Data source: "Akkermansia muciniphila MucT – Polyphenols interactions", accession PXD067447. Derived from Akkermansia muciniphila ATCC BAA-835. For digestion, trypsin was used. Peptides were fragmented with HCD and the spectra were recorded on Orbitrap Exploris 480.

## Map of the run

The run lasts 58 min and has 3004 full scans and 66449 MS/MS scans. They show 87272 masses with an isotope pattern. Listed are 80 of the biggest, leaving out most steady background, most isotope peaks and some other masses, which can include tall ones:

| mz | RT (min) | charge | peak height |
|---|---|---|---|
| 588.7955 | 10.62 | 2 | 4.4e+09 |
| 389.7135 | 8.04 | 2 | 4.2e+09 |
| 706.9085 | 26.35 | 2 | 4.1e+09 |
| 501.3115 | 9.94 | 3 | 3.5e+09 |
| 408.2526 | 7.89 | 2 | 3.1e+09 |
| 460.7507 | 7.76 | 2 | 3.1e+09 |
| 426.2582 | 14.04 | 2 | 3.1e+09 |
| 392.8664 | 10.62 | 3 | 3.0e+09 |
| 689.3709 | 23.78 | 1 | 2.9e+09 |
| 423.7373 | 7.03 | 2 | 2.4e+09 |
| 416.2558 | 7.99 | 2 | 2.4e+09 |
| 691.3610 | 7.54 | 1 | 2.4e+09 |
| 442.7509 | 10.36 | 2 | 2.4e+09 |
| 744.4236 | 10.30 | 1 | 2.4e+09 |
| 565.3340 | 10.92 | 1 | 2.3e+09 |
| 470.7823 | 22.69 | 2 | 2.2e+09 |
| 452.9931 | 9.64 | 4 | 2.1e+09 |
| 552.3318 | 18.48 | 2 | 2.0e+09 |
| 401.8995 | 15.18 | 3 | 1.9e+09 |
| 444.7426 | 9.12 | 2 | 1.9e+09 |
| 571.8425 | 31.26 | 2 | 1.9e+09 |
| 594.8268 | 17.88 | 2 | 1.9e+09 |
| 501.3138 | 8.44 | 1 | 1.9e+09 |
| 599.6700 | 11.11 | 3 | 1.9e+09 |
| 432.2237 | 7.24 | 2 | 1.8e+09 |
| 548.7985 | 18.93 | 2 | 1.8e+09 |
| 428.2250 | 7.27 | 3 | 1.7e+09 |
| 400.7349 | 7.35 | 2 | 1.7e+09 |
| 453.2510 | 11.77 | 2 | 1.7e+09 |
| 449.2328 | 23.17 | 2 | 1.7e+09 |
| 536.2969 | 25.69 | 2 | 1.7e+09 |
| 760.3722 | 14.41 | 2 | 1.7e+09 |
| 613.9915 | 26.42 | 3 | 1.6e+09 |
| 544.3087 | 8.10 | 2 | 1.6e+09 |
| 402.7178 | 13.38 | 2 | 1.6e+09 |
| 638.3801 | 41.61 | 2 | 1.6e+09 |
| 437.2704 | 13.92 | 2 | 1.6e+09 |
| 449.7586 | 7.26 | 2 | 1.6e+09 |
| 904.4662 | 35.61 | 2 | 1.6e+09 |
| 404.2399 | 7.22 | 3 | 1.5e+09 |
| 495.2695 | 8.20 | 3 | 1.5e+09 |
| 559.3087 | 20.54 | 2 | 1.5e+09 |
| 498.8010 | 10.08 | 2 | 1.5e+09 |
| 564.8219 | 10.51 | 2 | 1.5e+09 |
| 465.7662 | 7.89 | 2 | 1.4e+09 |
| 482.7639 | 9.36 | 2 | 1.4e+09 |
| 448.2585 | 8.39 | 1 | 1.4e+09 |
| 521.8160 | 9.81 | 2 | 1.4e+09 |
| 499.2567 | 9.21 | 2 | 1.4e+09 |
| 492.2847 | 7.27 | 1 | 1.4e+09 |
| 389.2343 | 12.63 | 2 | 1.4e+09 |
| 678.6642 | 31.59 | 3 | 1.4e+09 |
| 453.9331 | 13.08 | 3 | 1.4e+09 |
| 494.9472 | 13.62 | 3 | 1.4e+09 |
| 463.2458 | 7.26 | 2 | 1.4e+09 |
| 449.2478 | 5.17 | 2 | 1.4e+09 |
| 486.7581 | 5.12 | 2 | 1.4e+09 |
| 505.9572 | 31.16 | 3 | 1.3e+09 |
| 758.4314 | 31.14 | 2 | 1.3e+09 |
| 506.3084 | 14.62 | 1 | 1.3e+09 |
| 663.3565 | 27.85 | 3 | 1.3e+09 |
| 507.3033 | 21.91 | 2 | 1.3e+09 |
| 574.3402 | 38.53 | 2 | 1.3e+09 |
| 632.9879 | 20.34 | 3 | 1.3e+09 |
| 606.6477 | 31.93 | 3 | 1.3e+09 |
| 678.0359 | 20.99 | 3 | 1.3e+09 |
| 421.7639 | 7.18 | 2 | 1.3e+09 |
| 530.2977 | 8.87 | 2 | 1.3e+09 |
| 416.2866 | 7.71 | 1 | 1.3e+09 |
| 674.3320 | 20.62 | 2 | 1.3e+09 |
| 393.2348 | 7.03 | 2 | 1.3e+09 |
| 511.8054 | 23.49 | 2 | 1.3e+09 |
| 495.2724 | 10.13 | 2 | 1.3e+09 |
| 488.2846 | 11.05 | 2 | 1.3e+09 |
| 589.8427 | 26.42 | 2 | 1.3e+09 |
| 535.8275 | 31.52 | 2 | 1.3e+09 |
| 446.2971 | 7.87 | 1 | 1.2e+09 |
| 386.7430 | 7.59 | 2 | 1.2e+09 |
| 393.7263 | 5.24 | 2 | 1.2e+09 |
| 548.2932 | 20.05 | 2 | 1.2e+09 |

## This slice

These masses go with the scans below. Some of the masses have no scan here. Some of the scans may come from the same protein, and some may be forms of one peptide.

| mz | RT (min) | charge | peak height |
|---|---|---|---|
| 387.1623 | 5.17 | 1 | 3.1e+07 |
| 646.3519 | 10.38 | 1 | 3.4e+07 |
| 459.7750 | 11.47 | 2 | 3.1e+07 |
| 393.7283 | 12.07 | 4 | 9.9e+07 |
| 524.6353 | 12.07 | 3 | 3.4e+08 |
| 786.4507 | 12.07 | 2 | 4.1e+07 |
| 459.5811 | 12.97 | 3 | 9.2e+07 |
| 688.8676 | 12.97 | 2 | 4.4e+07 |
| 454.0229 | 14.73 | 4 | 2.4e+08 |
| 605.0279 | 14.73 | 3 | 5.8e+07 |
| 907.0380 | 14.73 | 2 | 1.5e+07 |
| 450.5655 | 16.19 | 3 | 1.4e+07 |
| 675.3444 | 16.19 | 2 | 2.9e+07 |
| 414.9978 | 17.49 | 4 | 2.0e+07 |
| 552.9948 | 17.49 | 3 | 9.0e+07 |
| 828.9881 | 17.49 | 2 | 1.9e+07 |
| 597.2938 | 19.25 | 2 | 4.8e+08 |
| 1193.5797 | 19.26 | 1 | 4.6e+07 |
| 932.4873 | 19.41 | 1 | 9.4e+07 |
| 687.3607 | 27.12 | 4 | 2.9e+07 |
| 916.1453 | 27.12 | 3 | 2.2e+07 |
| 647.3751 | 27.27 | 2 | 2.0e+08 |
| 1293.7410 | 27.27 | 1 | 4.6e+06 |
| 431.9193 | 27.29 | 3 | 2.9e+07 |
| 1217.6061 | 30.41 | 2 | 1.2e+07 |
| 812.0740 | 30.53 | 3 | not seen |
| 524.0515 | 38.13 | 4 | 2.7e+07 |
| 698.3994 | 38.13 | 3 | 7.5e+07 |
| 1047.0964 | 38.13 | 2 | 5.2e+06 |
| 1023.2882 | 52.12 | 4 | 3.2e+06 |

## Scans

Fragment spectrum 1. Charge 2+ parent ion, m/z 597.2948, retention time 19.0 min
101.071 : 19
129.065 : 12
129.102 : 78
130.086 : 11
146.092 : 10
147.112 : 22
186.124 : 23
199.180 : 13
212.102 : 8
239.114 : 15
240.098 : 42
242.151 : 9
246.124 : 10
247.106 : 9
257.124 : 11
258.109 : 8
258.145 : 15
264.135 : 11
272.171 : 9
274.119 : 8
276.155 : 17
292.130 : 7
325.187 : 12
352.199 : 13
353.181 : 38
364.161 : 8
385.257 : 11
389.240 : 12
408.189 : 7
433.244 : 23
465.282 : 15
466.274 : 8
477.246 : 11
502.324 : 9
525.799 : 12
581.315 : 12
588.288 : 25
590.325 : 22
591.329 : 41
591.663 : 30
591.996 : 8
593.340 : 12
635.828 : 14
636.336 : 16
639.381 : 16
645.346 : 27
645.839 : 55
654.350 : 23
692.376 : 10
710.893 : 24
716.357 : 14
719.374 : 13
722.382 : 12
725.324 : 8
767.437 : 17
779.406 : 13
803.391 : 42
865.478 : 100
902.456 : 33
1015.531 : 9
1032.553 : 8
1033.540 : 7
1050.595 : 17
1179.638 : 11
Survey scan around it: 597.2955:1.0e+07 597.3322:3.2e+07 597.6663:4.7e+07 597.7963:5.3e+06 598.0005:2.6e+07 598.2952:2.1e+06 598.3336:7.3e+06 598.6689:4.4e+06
Putative IDs:
#1 QYVSSEDIPR (very high, 99%)
Protein: Small ribosomal subunit protein uS8 (rpsH, B2UQM4)
Ions assigned: {"101.071": "a1", "264.135": "a2", "272.171": "y2", "274.119": "b2-18", "292.130": "b2", "385.257": "y3", "588.288": "p-18^2+", "716.357": "y6", "803.391": "y7", "902.456": "y8"}
Likely also present: QQLIQEGKPEHLLEK, charge 3, m/z 597.33; its peaks: y1 147.112, b2 257.124, y2 276.155, y3 389.240, y4 502.324, y5 639.381, y7 865.478, y9 1050.595, y10 1179.638

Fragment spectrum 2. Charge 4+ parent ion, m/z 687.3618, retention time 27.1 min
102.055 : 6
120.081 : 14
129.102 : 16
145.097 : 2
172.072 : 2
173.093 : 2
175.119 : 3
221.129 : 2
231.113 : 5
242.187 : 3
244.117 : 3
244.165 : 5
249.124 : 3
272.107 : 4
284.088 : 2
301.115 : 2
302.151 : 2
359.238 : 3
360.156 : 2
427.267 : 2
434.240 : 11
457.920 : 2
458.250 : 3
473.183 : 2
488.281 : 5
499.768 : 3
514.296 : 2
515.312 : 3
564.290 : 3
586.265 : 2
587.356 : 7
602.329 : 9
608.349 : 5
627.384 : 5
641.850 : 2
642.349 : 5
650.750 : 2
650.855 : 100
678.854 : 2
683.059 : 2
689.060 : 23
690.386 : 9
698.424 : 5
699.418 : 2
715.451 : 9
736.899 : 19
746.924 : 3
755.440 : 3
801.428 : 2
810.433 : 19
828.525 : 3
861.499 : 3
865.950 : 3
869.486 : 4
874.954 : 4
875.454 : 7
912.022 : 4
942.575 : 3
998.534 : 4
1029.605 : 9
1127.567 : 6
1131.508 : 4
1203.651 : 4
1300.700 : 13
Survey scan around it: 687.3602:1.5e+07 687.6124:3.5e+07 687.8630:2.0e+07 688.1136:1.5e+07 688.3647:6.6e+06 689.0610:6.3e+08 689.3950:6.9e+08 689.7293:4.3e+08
Putative IDs:
#1 LKNASLAGNEEFTAPC[Propionamide]SNIKVEIAR (high, 90%)
Protein: Small ribosomal subunit protein uS8 (rpsH, B2UQM4)
Ions assigned: {"102.055": "imm E", "120.081": "imm F", "145.097": "int TA-28", "172.072": "int GN", "173.093": "int TA", "175.119": "y1", "221.129": "int FT-28", "231.113": "int FT-18", "242.187": "b2", "249.124": "int FT", "272.107": "int PC[Propionamide]", "301.115": "int GNE", "359.238": "y3", "427.267": "b4", "434.240": "y11^3+", "457.920": "y12^3+", "473.183": "int PC[Propionamide]SN", "488.281": "y4", "499.768": "b10^2+", "514.296": "b5", "515.312": "y9^2+", "564.290": "b11^2+", "586.265": "int PC[Propionamide]SNI", "587.356": "y5", "602.329": "y10^2+", "627.384": "b6", "641.850": "y11-18^2+", "642.349": "y11-17^2+", "650.855": "y11^2+", "698.424": "b7", "715.451": "y6", "736.899": "y13^2+", "755.440": "b8", "801.428": "y14-18^2+", "810.433": "y14^2+", "828.525": "y7", "865.950": "y15-18^2+", "869.486": "b9", "874.954": "y15^2+", "875.454": "y15^2+ 13C", "942.575": "y8", "998.534": "b10", "1029.605": "y9", "1127.567": "b11", "1203.651": "y10", "1300.700": "y11"}

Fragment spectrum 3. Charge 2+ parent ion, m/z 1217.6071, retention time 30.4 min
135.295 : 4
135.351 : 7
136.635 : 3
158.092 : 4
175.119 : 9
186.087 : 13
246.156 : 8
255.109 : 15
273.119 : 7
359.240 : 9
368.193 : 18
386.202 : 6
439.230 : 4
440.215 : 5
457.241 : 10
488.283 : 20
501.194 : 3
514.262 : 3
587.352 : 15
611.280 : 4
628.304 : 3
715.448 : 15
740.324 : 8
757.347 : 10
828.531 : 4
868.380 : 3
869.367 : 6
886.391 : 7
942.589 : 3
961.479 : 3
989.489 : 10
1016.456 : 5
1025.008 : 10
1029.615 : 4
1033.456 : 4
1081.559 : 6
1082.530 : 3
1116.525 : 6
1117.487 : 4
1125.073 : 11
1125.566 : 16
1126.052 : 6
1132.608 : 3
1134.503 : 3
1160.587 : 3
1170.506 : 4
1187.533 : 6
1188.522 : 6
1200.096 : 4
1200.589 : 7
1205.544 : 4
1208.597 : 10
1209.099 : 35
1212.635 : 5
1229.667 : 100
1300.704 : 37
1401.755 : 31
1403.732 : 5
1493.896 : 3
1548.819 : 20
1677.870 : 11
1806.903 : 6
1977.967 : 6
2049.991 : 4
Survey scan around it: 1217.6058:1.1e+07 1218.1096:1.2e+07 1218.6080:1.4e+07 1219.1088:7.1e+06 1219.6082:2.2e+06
Relative to scan 2, this peptide measures about 312.22 Da lighter. Recurring here: that scan's y1, y3, y4, y5, y6, y7 and y9. Moved by the same mass: scan 2's b7 to 386.202 (b4 here).
Putative IDs:
#1 NASLAGNEEFTAPCSNIKVEIAR (very high, 99%)
Protein: Small ribosomal subunit protein uS8 (rpsH, B2UQM4)
Ions assigned: {"158.092": "a2", "175.119": "y1", "186.087": "b2", "246.156": "y2", "255.109": "b3-18", "273.119": "b3", "359.240": "y3", "368.193": "b4-18", "386.202": "b4", "439.230": "b5-18", "440.215": "b5-17", "457.241": "b5", "488.283": "y4", "514.262": "b6", "587.352": "y5", "611.280": "b7-17", "628.304": "b7", "715.448": "y6", "740.324": "b8-17", "757.347": "b8", "828.531": "y7", "868.380": "b9-18", "869.367": "b9-17", "886.391": "b9", "989.489": "y18^2+", "1025.008": "y19^2+", "1029.615": "y9", "1033.456": "b10", "1081.559": "y20^2+", "1117.487": "b11-17", "1125.073": "y21^2+", "1125.566": "y21^2+ 13C", "1132.608": "y10", "1134.503": "b11", "1160.587": "y22^2+", "1187.533": "b12-18", "1188.522": "b12-17", "1205.544": "b12", "1208.597": "p-18^2+", "1209.099": "p-17^2+", "1212.635": "y11-17", "1229.667": "y11", "1300.704": "y12", "1401.755": "y13", "1548.819": "y14", "1677.870": "y15", "1806.903": "y16", "1977.967": "y18"}

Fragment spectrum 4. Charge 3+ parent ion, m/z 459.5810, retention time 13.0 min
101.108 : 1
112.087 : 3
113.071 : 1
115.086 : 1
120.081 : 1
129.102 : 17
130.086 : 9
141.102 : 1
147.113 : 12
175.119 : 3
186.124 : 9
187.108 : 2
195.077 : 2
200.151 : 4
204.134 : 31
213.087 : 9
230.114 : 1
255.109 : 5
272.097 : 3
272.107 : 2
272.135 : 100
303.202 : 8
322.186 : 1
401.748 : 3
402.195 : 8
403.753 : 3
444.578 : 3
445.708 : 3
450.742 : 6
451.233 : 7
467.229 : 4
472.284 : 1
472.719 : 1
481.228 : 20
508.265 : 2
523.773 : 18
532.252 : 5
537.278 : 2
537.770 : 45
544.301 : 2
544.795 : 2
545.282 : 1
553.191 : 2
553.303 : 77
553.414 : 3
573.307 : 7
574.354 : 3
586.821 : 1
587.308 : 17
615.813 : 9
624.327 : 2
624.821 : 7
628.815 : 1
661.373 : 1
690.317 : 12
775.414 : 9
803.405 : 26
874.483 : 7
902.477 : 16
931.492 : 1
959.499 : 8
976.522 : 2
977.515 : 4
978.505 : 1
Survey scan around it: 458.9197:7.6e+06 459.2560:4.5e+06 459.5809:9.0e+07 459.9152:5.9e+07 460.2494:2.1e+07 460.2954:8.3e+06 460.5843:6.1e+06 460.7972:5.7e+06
Putative IDs:
#1 RDPRYDSALVGK (very high, 99%)
Protein: Small ribosomal subunit protein uS7 (rpsG, B2UMU3)
Ions assigned: {"101.108": "imm K", "112.087": "imm R-17", "129.102": "y1-18", "130.086": "y1-17", "147.113": "y1", "186.124": "y2-18", "187.108": "y2-17", "204.134": "y2", "213.087": "int DP", "255.109": "b2-17", "272.135": "b2", "303.202": "y3", "402.195": "b6^2+", "445.708": "b7^2+", "472.719": "b8-17^2+", "481.228": "b8^2+", "508.265": "b4-17", "532.252": "int DPRY", "537.770": "b9^2+", "544.301": "y10-18^2+", "544.795": "y10-17^2+", "553.303": "y10^2+", "574.354": "y6", "587.308": "b10^2+", "615.813": "b11^2+", "690.317": "int PRYDSA"}

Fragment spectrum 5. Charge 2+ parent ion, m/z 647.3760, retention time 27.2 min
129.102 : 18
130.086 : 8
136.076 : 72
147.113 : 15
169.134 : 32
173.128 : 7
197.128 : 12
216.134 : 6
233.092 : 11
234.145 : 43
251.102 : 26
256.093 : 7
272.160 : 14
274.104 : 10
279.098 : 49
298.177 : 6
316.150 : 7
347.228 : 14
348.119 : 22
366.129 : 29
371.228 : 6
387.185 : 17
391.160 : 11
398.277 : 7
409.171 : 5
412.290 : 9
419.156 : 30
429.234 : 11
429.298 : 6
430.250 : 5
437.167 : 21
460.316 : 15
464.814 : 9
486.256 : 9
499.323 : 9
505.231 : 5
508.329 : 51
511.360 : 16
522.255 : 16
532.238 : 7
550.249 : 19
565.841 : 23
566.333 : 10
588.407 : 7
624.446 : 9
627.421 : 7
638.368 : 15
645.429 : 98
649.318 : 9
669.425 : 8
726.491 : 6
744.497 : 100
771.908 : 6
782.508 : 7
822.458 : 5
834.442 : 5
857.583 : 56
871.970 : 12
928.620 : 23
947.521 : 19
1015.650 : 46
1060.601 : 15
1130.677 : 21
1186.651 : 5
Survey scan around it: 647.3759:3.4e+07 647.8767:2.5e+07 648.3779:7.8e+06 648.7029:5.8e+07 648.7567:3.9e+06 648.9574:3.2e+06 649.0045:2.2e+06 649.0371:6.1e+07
Putative IDs:
#1 YDSALVGKLISK (very high, 99%)
Protein: Small ribosomal subunit protein uS7 (rpsG, B2UMU3)
Ions assigned: {"129.102": "y1-18", "130.086": "y1-17", "136.076": "imm Y", "147.113": "y1", "216.134": "y2-18", "234.145": "y2", "251.102": "a2", "256.093": "int DSA-18", "272.160": "int SAL", "274.104": "int DSA", "279.098": "b2", "347.228": "y3", "348.119": "b3-18", "366.129": "b3", "371.228": "int SALV", "387.185": "int DSAL", "398.277": "int LVGK", "409.171": "a4", "412.290": "int GKLI", "419.156": "b4-18", "429.298": "y8^2+", "437.167": "b4", "460.316": "y4", "464.814": "y9^2+", "499.323": "y10-18^2+", "508.329": "y10^2+", "522.255": "a5", "532.238": "b5-18", "550.249": "b5", "565.841": "y11^2+", "588.407": "y5", "627.421": "y6-18", "638.368": "p-18^2+", "645.429": "y6", "649.318": "b6", "726.491": "y7-18", "744.497": "y7", "834.442": "b8", "857.583": "y8", "928.620": "y9", "947.521": "b9", "1015.650": "y10", "1060.601": "b10", "1130.677": "y11"}

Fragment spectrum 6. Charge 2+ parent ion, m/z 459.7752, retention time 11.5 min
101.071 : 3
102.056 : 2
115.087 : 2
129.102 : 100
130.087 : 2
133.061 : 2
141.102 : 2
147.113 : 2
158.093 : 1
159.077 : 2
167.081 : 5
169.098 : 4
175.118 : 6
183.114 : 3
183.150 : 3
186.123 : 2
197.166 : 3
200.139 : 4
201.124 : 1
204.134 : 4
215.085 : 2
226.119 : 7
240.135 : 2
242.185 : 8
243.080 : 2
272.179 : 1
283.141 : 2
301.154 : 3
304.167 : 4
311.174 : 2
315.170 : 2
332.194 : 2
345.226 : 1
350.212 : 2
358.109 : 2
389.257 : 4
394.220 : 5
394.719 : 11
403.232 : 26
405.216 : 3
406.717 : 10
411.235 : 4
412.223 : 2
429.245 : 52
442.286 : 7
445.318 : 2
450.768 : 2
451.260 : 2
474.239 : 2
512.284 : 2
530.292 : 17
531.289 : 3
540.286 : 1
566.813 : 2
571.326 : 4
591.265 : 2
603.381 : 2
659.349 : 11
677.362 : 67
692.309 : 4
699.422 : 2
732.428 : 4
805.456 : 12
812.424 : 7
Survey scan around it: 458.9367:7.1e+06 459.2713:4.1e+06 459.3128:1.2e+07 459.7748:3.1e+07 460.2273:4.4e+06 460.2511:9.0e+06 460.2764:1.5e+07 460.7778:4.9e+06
Putative IDs:
#1 IKFTPQGK (very high, 99%)
Protein: Small ribosomal subunit protein uS8 (rpsH, B2UQM4)
Ions assigned: {"101.071": "imm Q", "129.102": "y1-18", "130.087": "y1-17", "147.113": "y1", "186.123": "y2-18", "204.134": "y2", "226.119": "int PQ", "242.185": "b2", "283.141": "int PQG", "315.170": "y3-17", "332.194": "y3", "389.257": "b3", "394.719": "y7-17^2+", "403.232": "y7^2+", "411.235": "y4-18", "412.223": "y4-17", "429.245": "y4", "450.768": "p-18^2+", "451.260": "p-17^2+", "512.284": "y5-18", "530.292": "y5", "659.349": "y6-18", "677.362": "y6", "805.456": "y7"}

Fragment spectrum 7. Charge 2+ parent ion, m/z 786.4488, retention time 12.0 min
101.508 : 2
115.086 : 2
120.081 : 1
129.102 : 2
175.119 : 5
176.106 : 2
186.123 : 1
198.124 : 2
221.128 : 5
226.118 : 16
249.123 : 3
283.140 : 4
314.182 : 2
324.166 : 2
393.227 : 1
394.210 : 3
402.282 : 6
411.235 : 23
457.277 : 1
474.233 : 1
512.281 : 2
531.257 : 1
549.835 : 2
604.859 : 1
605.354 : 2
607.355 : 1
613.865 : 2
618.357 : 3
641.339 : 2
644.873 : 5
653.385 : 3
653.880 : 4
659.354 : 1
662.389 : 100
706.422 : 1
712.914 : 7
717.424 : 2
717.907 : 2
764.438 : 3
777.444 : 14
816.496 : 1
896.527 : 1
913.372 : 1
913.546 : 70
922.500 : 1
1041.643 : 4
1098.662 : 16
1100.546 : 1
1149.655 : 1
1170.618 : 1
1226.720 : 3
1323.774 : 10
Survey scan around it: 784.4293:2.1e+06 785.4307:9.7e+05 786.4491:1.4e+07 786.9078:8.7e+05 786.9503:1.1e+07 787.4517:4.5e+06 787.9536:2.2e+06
Putative IDs:
#1 FTPQGKPVVTDVKR (very high, 99%)
Protein: Small ribosomal subunit protein uS8 (rpsH, B2UQM4)
Ions assigned: {"120.081": "imm F", "175.119": "y1", "186.123": "int GK", "198.124": "int PQ-28", "221.128": "a2", "226.118": "int PQ", "249.123": "b2", "283.140": "int PQG", "314.182": "int QGK", "402.282": "y3", "411.235": "int PQGK", "457.277": "y8^2+", "474.233": "b4", "531.257": "b5", "549.835": "y10^2+", "604.859": "y11-18^2+", "605.354": "y11-17^2+", "607.355": "int PQGKPV", "613.865": "y11^2+", "618.357": "y5", "641.339": "b6-18", "653.385": "y12-18^2+", "653.880": "y12-17^2+", "659.354": "b6", "662.389": "y12^2+", "712.914": "y13^2+", "717.424": "y6", "777.444": "p-18^2+", "816.496": "y7", "896.527": "y8-17", "913.546": "y8", "1041.643": "y9", "1098.662": "y10", "1170.618": "b11", "1226.720": "y11", "1323.774": "y12"}

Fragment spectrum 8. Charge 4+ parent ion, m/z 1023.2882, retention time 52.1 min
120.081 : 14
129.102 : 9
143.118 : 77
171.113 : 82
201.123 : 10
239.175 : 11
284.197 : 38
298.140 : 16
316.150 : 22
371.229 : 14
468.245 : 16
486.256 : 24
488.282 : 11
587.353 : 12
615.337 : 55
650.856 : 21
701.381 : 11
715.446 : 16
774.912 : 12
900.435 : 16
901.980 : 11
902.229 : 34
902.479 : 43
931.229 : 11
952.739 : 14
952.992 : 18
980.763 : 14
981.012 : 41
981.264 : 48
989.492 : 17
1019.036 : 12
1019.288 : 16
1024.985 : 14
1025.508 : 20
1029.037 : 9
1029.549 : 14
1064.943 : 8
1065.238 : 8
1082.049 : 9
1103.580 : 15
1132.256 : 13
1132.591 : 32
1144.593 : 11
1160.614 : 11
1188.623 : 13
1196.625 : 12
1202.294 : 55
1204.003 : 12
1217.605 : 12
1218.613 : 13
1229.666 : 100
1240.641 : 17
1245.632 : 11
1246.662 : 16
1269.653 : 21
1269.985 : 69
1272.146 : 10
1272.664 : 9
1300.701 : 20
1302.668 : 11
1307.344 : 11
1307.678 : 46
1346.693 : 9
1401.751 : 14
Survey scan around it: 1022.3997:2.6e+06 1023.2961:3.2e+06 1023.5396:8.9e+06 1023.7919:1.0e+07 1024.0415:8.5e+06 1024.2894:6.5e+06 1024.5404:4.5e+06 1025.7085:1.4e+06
Compared with scan 3, the neutral mass is about 1655.92 Da heavier. Recurring here: that scan's y4, y5, y6, y11, y12, y13 and y18^2+.
Putative IDs:
#1 AVLSDPISDFLTRLKNASLAGNEEFTAPCSNIKVEIAR (high, 90%)
Protein: Small ribosomal subunit protein uS8 (rpsH, B2UQM4)
Ions assigned: {"120.081": "imm F", "143.118": "a2", "171.113": "b2", "201.123": "int LS", "284.197": "b3", "298.140": "int LSD-18", "316.150": "int LSD", "371.229": "b4", "468.245": "b5-18", "486.256": "b5", "488.282": "y4", "587.353": "y5", "615.337": "y11^2+", "650.856": "y12^2+", "701.381": "y13^2+", "715.446": "y6", "774.912": "y14^2+", "980.763": "y36^4+", "981.012": "y36^4+ 13C", "981.264": "y36^4+ 13C2", "989.492": "y18^2+", "1019.036": "p-17^4+", "1019.288": "p-17^4+ 13C", "1132.256": "y31^3+", "1132.591": "y31^3+ 13C", "1202.294": "y33^3+", "1217.605": "y23^2+", "1229.666": "y11", "1240.641": "y34^3+", "1269.653": "y35^3+", "1269.985": "y35^3+ 13C", "1300.701": "y12", "1307.344": "y36^3+", "1307.678": "y36^3+ 13C", "1401.751": "y13"}

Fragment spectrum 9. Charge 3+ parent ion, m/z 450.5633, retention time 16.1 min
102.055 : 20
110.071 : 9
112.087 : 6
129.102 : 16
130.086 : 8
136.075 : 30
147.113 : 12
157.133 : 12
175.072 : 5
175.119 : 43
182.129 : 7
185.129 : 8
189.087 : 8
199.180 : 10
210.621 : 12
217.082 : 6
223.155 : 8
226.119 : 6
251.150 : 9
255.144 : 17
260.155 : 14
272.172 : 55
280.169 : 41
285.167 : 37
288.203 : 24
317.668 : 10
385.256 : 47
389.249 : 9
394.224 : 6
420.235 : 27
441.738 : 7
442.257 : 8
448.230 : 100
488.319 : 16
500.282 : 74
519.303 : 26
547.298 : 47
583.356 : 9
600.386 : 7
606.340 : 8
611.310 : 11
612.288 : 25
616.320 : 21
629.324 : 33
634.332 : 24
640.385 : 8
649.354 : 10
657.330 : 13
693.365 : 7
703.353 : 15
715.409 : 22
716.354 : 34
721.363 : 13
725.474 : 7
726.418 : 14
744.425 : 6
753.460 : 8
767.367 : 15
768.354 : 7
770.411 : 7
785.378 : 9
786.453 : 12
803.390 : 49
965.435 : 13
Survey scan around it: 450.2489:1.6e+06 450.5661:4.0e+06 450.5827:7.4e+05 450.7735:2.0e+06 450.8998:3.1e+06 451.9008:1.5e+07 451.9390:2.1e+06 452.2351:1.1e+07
Against scan 1, the neutral mass is about 156.09 Da heavier. Shared peaks include that scan's y2, y3, y6 and y7. Shifted by that mass: scan 1's b2 to 448.230 (b3 here).
Putative IDs:
#1 RQYVSSEDIPR (high, 90%)
Protein: Small ribosomal subunit protein uS8 (rpsH, B2UQM4)
Ions assigned: {"102.055": "imm E", "112.087": "imm R-17", "136.075": "imm Y", "175.072": "int SS", "175.119": "y1", "189.087": "int SE-28", "217.082": "int SE", "255.144": "y2-17", "272.172": "y2", "285.167": "b2", "317.668": "b5^2+", "385.256": "y3", "420.235": "a3", "448.230": "b3", "500.282": "y4", "519.303": "a4", "547.298": "b4", "606.340": "a5", "611.310": "y5-18", "616.320": "b5-18", "629.324": "y5", "634.332": "b5", "693.365": "a6", "703.353": "b6-18", "716.354": "y6", "721.363": "b6", "785.378": "y7-18", "803.390": "y7", "965.435": "b8"}

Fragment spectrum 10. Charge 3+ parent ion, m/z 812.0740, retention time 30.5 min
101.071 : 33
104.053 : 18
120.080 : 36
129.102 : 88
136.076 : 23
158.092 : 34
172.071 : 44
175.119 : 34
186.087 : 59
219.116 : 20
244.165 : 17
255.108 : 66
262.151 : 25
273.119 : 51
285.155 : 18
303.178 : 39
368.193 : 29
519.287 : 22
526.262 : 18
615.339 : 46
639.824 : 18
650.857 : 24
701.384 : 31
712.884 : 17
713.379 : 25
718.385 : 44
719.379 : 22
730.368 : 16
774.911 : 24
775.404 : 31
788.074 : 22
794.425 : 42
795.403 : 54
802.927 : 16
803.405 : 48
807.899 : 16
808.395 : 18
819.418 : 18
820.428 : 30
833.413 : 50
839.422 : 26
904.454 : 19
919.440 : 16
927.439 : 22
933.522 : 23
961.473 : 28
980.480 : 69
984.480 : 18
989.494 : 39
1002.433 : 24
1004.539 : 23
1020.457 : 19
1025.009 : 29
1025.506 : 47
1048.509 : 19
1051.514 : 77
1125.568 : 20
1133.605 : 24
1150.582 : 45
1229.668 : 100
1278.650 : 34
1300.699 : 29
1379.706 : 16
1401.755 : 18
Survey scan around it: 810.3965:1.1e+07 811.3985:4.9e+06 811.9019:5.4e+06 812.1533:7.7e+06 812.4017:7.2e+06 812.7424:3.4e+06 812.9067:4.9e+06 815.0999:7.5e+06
Same neutral mass as scan 3, in a different charge state and at about the same time. The peaks in common include scan 3's b2, b3, y1, y11, y12, y13, y18^2+ and y19^2+.
Putative IDs:
#1 NASLAGNEEFTAPCSNIKVEIAR (high, 90%)
Protein: Small ribosomal subunit protein uS8 (rpsH, B2UQM4)
Ions assigned: {"120.080": "imm F", "158.092": "a2", "175.119": "y1", "186.087": "b2", "255.108": "b3-18", "273.119": "b3", "368.193": "b4-18", "615.339": "y11^2+", "650.857": "y12^2+", "701.384": "y13^2+", "774.911": "y14^2+", "839.422": "y15^2+", "980.480": "y18-18^2+", "989.494": "y18^2+", "1025.009": "y19^2+", "1025.506": "y19^2+ 13C", "1229.668": "y11", "1300.699": "y12", "1401.755": "y13"}
Likely also present: GNTFAQIKTEDKDGYNAIQVAFDAQKESR, charge 4, m/z 811.90; its peaks: b2 172.071, y2 262.151, y4 519.287, y6 718.385, y7 833.413, y9 1051.514, y10 1150.582, y11 1278.650

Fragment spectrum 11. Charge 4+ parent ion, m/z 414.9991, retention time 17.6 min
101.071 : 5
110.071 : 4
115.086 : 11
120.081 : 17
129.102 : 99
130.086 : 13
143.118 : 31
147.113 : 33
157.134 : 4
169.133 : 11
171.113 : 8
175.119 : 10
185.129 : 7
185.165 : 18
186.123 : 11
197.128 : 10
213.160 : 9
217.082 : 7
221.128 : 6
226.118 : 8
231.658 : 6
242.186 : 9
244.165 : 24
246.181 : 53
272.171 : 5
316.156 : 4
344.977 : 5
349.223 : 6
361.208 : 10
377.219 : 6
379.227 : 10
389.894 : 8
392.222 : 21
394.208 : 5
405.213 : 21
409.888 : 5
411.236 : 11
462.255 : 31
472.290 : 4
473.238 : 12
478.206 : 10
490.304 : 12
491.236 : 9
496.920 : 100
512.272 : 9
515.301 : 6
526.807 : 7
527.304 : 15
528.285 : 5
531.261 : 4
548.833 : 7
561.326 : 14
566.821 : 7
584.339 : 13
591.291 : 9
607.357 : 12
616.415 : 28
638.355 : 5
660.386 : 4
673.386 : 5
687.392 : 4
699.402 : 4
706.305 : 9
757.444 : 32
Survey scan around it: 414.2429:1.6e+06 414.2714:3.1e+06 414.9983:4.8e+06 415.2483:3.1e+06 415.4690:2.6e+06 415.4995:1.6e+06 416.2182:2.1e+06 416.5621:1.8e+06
Putative IDs:
#1 IKFTPQGKPVVTDVK (very high, 99%)
Protein: Small ribosomal subunit protein uS8 (rpsH, B2UQM4)
Ions assigned: {"101.071": "imm Q", "120.081": "imm F", "129.102": "y1-18", "130.086": "y1-17", "147.113": "y1", "186.123": "b3-18^2+", "242.186": "b2", "246.181": "y2", "361.208": "y3", "377.219": "int KFT", "379.227": "y7^2+", "389.894": "y11^3+", "411.236": "int PQGK", "462.255": "y4", "472.290": "b4-18", "490.304": "b4", "512.272": "int PVVTD", "515.301": "y14^3+", "526.807": "y10-18^2+", "527.304": "y10-17^2+", "548.833": "b10^2+", "561.326": "y5", "584.339": "y11^2+", "607.357": "int PQGKPV", "660.386": "y6", "699.402": "y13-18^2+", "757.444": "y7"}

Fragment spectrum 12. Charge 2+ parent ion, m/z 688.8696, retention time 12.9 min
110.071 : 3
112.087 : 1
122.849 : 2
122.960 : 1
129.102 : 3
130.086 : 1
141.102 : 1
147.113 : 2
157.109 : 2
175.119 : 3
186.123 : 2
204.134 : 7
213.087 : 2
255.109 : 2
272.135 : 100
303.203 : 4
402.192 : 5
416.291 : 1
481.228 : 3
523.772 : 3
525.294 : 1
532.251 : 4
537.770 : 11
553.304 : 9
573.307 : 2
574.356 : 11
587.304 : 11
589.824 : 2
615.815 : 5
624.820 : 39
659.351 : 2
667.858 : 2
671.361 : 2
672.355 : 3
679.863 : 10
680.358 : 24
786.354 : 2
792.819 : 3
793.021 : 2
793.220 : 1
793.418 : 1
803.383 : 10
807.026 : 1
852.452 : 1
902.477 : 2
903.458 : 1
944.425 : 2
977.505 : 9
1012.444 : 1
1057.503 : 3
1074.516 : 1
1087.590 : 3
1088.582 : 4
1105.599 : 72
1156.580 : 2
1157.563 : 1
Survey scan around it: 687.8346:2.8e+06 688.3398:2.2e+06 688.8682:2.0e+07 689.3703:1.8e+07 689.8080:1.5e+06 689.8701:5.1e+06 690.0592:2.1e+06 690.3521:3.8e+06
The same neutral mass as scan 4, in a different charge state and at about the same time. Recurring here: scan 4's b9^2+, b10^2+, b11^2+, y1, y2, y3, y6 and y10^2+.
Putative IDs:
#1 RDPRYDSALVGK (very high, 99%)
Protein: Small ribosomal subunit protein uS7 (rpsG, B2UMU3)
Ions assigned: {"112.087": "imm R-17", "129.102": "y1-18", "130.086": "y1-17", "147.113": "y1", "186.123": "y2-18", "204.134": "y2", "213.087": "int DP", "255.109": "b2-17", "272.135": "b2", "303.203": "y3", "402.192": "b6^2+", "416.291": "y4", "481.228": "b8^2+", "525.294": "b4", "532.251": "int DPRY", "537.770": "b9^2+", "553.304": "y10^2+", "574.356": "y6", "587.304": "b10^2+", "615.815": "b11^2+", "672.355": "y7-17", "679.863": "p-18^2+", "680.358": "p-17^2+", "786.354": "b6-17", "803.383": "b6", "852.452": "y8", "944.425": "b8-17", "1057.503": "b9-17", "1087.590": "y10-18", "1088.582": "y10-17", "1105.599": "y10", "1156.580": "b10-17"}

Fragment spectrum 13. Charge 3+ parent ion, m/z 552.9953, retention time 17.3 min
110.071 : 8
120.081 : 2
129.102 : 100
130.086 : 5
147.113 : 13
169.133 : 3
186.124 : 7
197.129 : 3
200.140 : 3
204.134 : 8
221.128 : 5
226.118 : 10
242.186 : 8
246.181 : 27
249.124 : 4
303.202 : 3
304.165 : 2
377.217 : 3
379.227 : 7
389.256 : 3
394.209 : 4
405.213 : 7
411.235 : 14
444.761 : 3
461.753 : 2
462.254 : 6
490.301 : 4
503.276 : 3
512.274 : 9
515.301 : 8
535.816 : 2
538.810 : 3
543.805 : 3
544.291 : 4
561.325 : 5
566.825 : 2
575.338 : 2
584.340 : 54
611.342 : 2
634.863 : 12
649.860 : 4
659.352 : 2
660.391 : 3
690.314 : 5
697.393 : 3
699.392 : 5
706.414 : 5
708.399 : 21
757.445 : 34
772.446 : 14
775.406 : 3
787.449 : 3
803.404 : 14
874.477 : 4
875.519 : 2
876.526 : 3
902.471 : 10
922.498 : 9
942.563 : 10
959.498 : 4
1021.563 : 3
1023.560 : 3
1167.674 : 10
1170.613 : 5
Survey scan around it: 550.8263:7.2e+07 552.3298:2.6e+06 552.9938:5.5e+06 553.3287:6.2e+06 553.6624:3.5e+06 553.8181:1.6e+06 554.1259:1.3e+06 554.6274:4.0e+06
Same neutral mass as scan 11, at another charge and at about the same time. Shared peaks include scan 11's y2, y4, y5, y6, y7, y7^2+, y11^2+ and y14^3+.
Putative IDs:
#1 IKFTPQGKPVVTDVK (very high, 99%)
Protein: Small ribosomal subunit protein uS8 (rpsH, B2UQM4)
Ions assigned: {"120.081": "imm F", "129.102": "y1-18", "130.086": "y1-17", "147.113": "y1", "169.133": "int PV-28", "186.124": "b3-18^2+", "197.129": "int PV", "221.128": "int FT-28", "226.118": "int PQ", "242.186": "b2", "246.181": "y2", "249.124": "int FT", "377.217": "int KFT", "379.227": "y7^2+", "389.256": "b3", "411.235": "int PQGK", "462.254": "y4", "490.301": "b4", "512.274": "int PVVTD", "515.301": "y14^3+", "535.816": "y10^2+", "561.325": "y5", "575.338": "y11-18^2+", "584.340": "y11^2+", "611.342": "int PVVTDV", "634.863": "y12^2+", "660.391": "y6", "699.392": "y13-18^2+", "708.399": "y13^2+", "757.445": "y7", "942.563": "y9", "1167.674": "y11"}

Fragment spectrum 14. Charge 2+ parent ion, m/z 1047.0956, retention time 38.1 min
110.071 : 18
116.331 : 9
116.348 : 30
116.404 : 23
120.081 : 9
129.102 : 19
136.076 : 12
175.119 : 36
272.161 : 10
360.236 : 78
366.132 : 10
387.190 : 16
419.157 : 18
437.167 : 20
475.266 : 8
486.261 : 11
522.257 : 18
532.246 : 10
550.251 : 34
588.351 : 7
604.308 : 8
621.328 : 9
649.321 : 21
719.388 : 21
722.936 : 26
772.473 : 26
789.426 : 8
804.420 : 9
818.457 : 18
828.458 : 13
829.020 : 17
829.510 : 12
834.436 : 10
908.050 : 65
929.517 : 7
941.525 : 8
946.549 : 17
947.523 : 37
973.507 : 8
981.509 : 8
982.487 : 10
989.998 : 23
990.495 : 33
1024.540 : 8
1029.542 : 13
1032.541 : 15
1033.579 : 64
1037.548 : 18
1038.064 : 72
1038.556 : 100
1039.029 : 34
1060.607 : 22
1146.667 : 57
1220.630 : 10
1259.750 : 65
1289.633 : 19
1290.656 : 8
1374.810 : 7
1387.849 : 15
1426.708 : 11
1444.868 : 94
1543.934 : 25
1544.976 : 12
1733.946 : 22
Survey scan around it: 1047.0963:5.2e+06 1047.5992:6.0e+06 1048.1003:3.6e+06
Relative to scan 5, the neutral mass is about 799.44 Da heavier. Shared peaks include scan 5's b3, b4, b5, b6, b8, b9 and b10. Moved by the same mass: scan 5's y1 to 946.549 (y8 here), y2 to 1033.579 (y9 here), y3 to 1146.667 (y10 here), y4 to 1259.750 (y11 here), y5 to 1387.849 (y12 here).
Putative IDs:
#1 YDSALVGKLISKVMLDGKR (very high, 99%)
Protein: Small ribosomal subunit protein uS7 (rpsG, B2UMU3)
Ions assigned: {"136.076": "imm Y", "175.119": "y1", "272.161": "int SAL", "360.236": "y3", "366.132": "b3", "387.190": "int DSAL", "419.157": "b4-18", "437.167": "b4", "475.266": "y4", "522.257": "a5", "532.246": "b5-18", "550.251": "b5", "588.351": "y5", "621.328": "a6", "649.321": "b6", "719.388": "y6", "722.936": "y13^2+", "772.473": "y14^2+", "818.457": "y7", "829.020": "y15^2+", "834.436": "b8", "908.050": "y17^2+", "929.517": "b9-18", "946.549": "y8", "947.523": "b9", "1033.579": "y9", "1060.607": "b10", "1146.667": "y10", "1259.750": "y11", "1374.810": "b13", "1387.849": "y12", "1444.868": "y13", "1543.934": "y14", "1733.946": "b16"}

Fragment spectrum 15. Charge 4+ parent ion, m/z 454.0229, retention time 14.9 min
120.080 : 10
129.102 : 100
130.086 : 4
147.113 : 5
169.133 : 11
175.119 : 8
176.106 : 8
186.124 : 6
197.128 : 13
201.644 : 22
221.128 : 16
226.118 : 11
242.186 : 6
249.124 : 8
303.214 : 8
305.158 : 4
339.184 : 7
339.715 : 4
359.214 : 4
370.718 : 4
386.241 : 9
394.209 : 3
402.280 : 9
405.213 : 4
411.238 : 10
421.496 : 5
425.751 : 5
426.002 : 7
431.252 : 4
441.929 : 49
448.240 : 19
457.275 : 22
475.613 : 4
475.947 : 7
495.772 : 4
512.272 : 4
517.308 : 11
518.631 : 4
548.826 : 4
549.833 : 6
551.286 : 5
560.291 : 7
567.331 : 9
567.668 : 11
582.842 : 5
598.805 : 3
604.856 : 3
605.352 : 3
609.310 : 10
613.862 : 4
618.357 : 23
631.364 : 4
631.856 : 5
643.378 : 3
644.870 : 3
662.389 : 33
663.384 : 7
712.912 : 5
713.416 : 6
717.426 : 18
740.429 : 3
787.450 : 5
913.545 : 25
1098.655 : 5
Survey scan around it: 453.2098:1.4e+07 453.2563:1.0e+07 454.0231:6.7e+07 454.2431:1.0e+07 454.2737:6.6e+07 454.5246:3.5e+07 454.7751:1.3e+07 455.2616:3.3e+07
Compared with scan 11, the neutral mass is about 156.10 Da heavier. Recurring here: scan 11's b2 and b10^2+. Shifted by that mass: scan 11's y1 to 303.214 (y2 here), y2 to 402.280 (y3 here), y3 to 517.308 (y4 here), y4 to 618.357 (y5 here), y5 to 717.426 (y6 here).
Putative IDs:
#1 IKFTPQGKPVVTDVKR (very high, 99%)
Protein: Small ribosomal subunit protein uS8 (rpsH, B2UQM4)
Ions assigned: {"120.080": "imm F", "169.133": "int PV-28", "175.119": "y1", "186.124": "b3-18^2+", "197.128": "int PV", "201.644": "y3^2+", "221.128": "int FT-28", "226.118": "int PQ", "242.186": "b2", "249.124": "int FT", "303.214": "y2", "359.214": "y6^2+", "402.280": "y3", "425.751": "y15^4+", "426.002": "y15^4+ 13C", "441.929": "y12^3+", "457.275": "y8^2+", "475.613": "y13^3+", "475.947": "y13^3+ 13C", "512.272": "int PVVTD", "517.308": "y4", "548.826": "b10^2+", "549.833": "y10^2+", "567.331": "y15^3+", "567.668": "y15^3+ 13C", "604.856": "y11-18^2+", "605.352": "y11-17^2+", "613.862": "y11^2+", "618.357": "y5", "662.389": "y12^2+", "712.912": "y13^2+", "713.416": "y13^2+ 13C", "717.426": "y6", "913.545": "y8", "1098.655": "y10"}

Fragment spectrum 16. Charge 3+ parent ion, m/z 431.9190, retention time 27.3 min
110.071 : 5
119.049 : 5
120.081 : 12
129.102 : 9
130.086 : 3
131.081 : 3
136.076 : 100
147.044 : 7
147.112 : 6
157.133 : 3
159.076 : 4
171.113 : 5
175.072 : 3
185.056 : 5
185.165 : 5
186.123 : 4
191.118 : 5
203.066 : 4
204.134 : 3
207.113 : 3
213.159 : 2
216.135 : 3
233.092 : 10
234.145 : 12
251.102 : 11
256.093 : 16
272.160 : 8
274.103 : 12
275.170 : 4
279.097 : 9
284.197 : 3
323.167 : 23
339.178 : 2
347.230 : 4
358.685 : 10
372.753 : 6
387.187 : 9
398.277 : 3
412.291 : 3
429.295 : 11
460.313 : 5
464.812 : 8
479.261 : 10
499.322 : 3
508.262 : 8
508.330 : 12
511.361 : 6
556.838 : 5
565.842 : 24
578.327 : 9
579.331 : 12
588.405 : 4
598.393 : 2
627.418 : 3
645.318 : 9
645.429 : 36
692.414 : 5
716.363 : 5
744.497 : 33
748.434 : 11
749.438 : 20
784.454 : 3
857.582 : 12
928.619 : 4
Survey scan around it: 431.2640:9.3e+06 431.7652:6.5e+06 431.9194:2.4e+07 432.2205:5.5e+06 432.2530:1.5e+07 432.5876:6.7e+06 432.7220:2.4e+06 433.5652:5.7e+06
The same neutral mass as scan 5, in a different charge state and at about the same time. Recurring here: that scan's y6, y7, y8, y8^2+, y9, y9^2+, y10^2+ and y11^2+.
Putative IDs:
#1 YDSALVGKLISK (very high, 99%)
Protein: Small ribosomal subunit protein uS7 (rpsG, B2UMU3)
Ions assigned: {"129.102": "y1-18", "130.086": "y1-17", "131.081": "int SA-28", "136.076": "imm Y", "147.112": "y1", "159.076": "int SA", "175.072": "int DS-28", "185.056": "int DS-18", "185.165": "int LV-28", "186.123": "int GK", "203.066": "int DS", "213.159": "int LV", "216.135": "y2-18", "234.145": "y2", "251.102": "a2", "256.093": "int DSA-18", "272.160": "int SAL", "274.103": "int DSA", "279.097": "b2", "347.230": "y3", "372.753": "y7^2+", "387.187": "int DSAL", "398.277": "int LVGK", "412.291": "int GKLI", "429.295": "y8^2+", "460.313": "y4", "464.812": "y9^2+", "499.322": "y10-18^2+", "508.330": "y10^2+", "556.838": "y11-18^2+", "565.842": "y11^2+", "588.405": "y5", "627.418": "y6-18", "645.429": "y6", "744.497": "y7", "857.582": "y8", "928.619": "y9"}
Likely also present: IGIVGFAGK, charge 2, m/z 431.26; its peaks: b2 171.113, y2 204.134, y3 275.170, b3 284.197, y5 479.261, y6 578.327, y8 748.434

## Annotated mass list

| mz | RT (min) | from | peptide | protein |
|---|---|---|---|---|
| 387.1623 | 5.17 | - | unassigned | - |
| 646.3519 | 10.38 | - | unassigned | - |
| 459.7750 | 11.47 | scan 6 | IKFTPQGK | rpsH |
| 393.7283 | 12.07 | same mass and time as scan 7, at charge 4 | FTPQGKPVVTDVKR | rpsH |
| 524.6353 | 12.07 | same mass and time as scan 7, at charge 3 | FTPQGKPVVTDVKR | rpsH |
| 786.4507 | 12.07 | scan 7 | FTPQGKPVVTDVKR | rpsH |
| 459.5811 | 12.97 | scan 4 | RDPRYDSALVGK | rpsG |
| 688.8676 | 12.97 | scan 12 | RDPRYDSALVGK | rpsG |
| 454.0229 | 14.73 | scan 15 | IKFTPQGKPVVTDVKR | rpsH |
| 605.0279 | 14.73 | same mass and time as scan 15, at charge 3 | IKFTPQGKPVVTDVKR | rpsH |
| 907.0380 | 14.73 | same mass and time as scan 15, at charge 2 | IKFTPQGKPVVTDVKR | rpsH |
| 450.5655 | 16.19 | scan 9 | RQYVSSEDIPR | rpsH |
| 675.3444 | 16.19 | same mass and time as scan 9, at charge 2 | RQYVSSEDIPR | rpsH |
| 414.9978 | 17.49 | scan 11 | IKFTPQGKPVVTDVK | rpsH |
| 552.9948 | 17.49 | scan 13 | IKFTPQGKPVVTDVK | rpsH |
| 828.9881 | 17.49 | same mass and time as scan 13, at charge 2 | IKFTPQGKPVVTDVK | rpsH |
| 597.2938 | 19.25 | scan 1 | QYVSSEDIPR | rpsH |
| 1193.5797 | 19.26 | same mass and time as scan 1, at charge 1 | QYVSSEDIPR | rpsH |
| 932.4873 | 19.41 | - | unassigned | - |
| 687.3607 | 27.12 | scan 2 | LKNASLAGNEEFTAPC[Propionamide]SNIKVEIAR | rpsH |
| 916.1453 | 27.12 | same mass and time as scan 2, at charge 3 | LKNASLAGNEEFTAPC[Propionamide]SNIKVEIAR | rpsH |
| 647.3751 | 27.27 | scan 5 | YDSALVGKLISK | rpsG |
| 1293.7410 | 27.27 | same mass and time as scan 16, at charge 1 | YDSALVGKLISK | rpsG |
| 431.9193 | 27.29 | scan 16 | YDSALVGKLISK | rpsG |
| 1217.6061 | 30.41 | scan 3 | NASLAGNEEFTAPCSNIKVEIAR | rpsH |
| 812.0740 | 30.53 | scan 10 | NASLAGNEEFTAPCSNIKVEIAR | rpsH |
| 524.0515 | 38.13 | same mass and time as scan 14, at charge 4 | YDSALVGKLISKVMLDGKR | rpsG |
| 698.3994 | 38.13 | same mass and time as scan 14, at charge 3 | YDSALVGKLISKVMLDGKR | rpsG |
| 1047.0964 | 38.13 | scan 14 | YDSALVGKLISKVMLDGKR | rpsG |
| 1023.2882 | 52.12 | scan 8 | AVLSDPISDFLTRLKNASLAGNEEFTAPCSNIKVEIAR | rpsH |

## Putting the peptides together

- Scans 1, 2, 3, 6, 7, 8, 9, 10, 11, 13 and 15: 9 peptides of Small ribosomal subunit protein uS8 (rpsH, B2UQM4). These scans cover residues 2-39, 65-80 and 87-97 of its 133 residues.
- Scans 4, 5, 12, 14 and 16: 3 peptides of Small ribosomal subunit protein uS7 (rpsG, B2UMU3). These scans cover residues 14-36 of its 157 residues.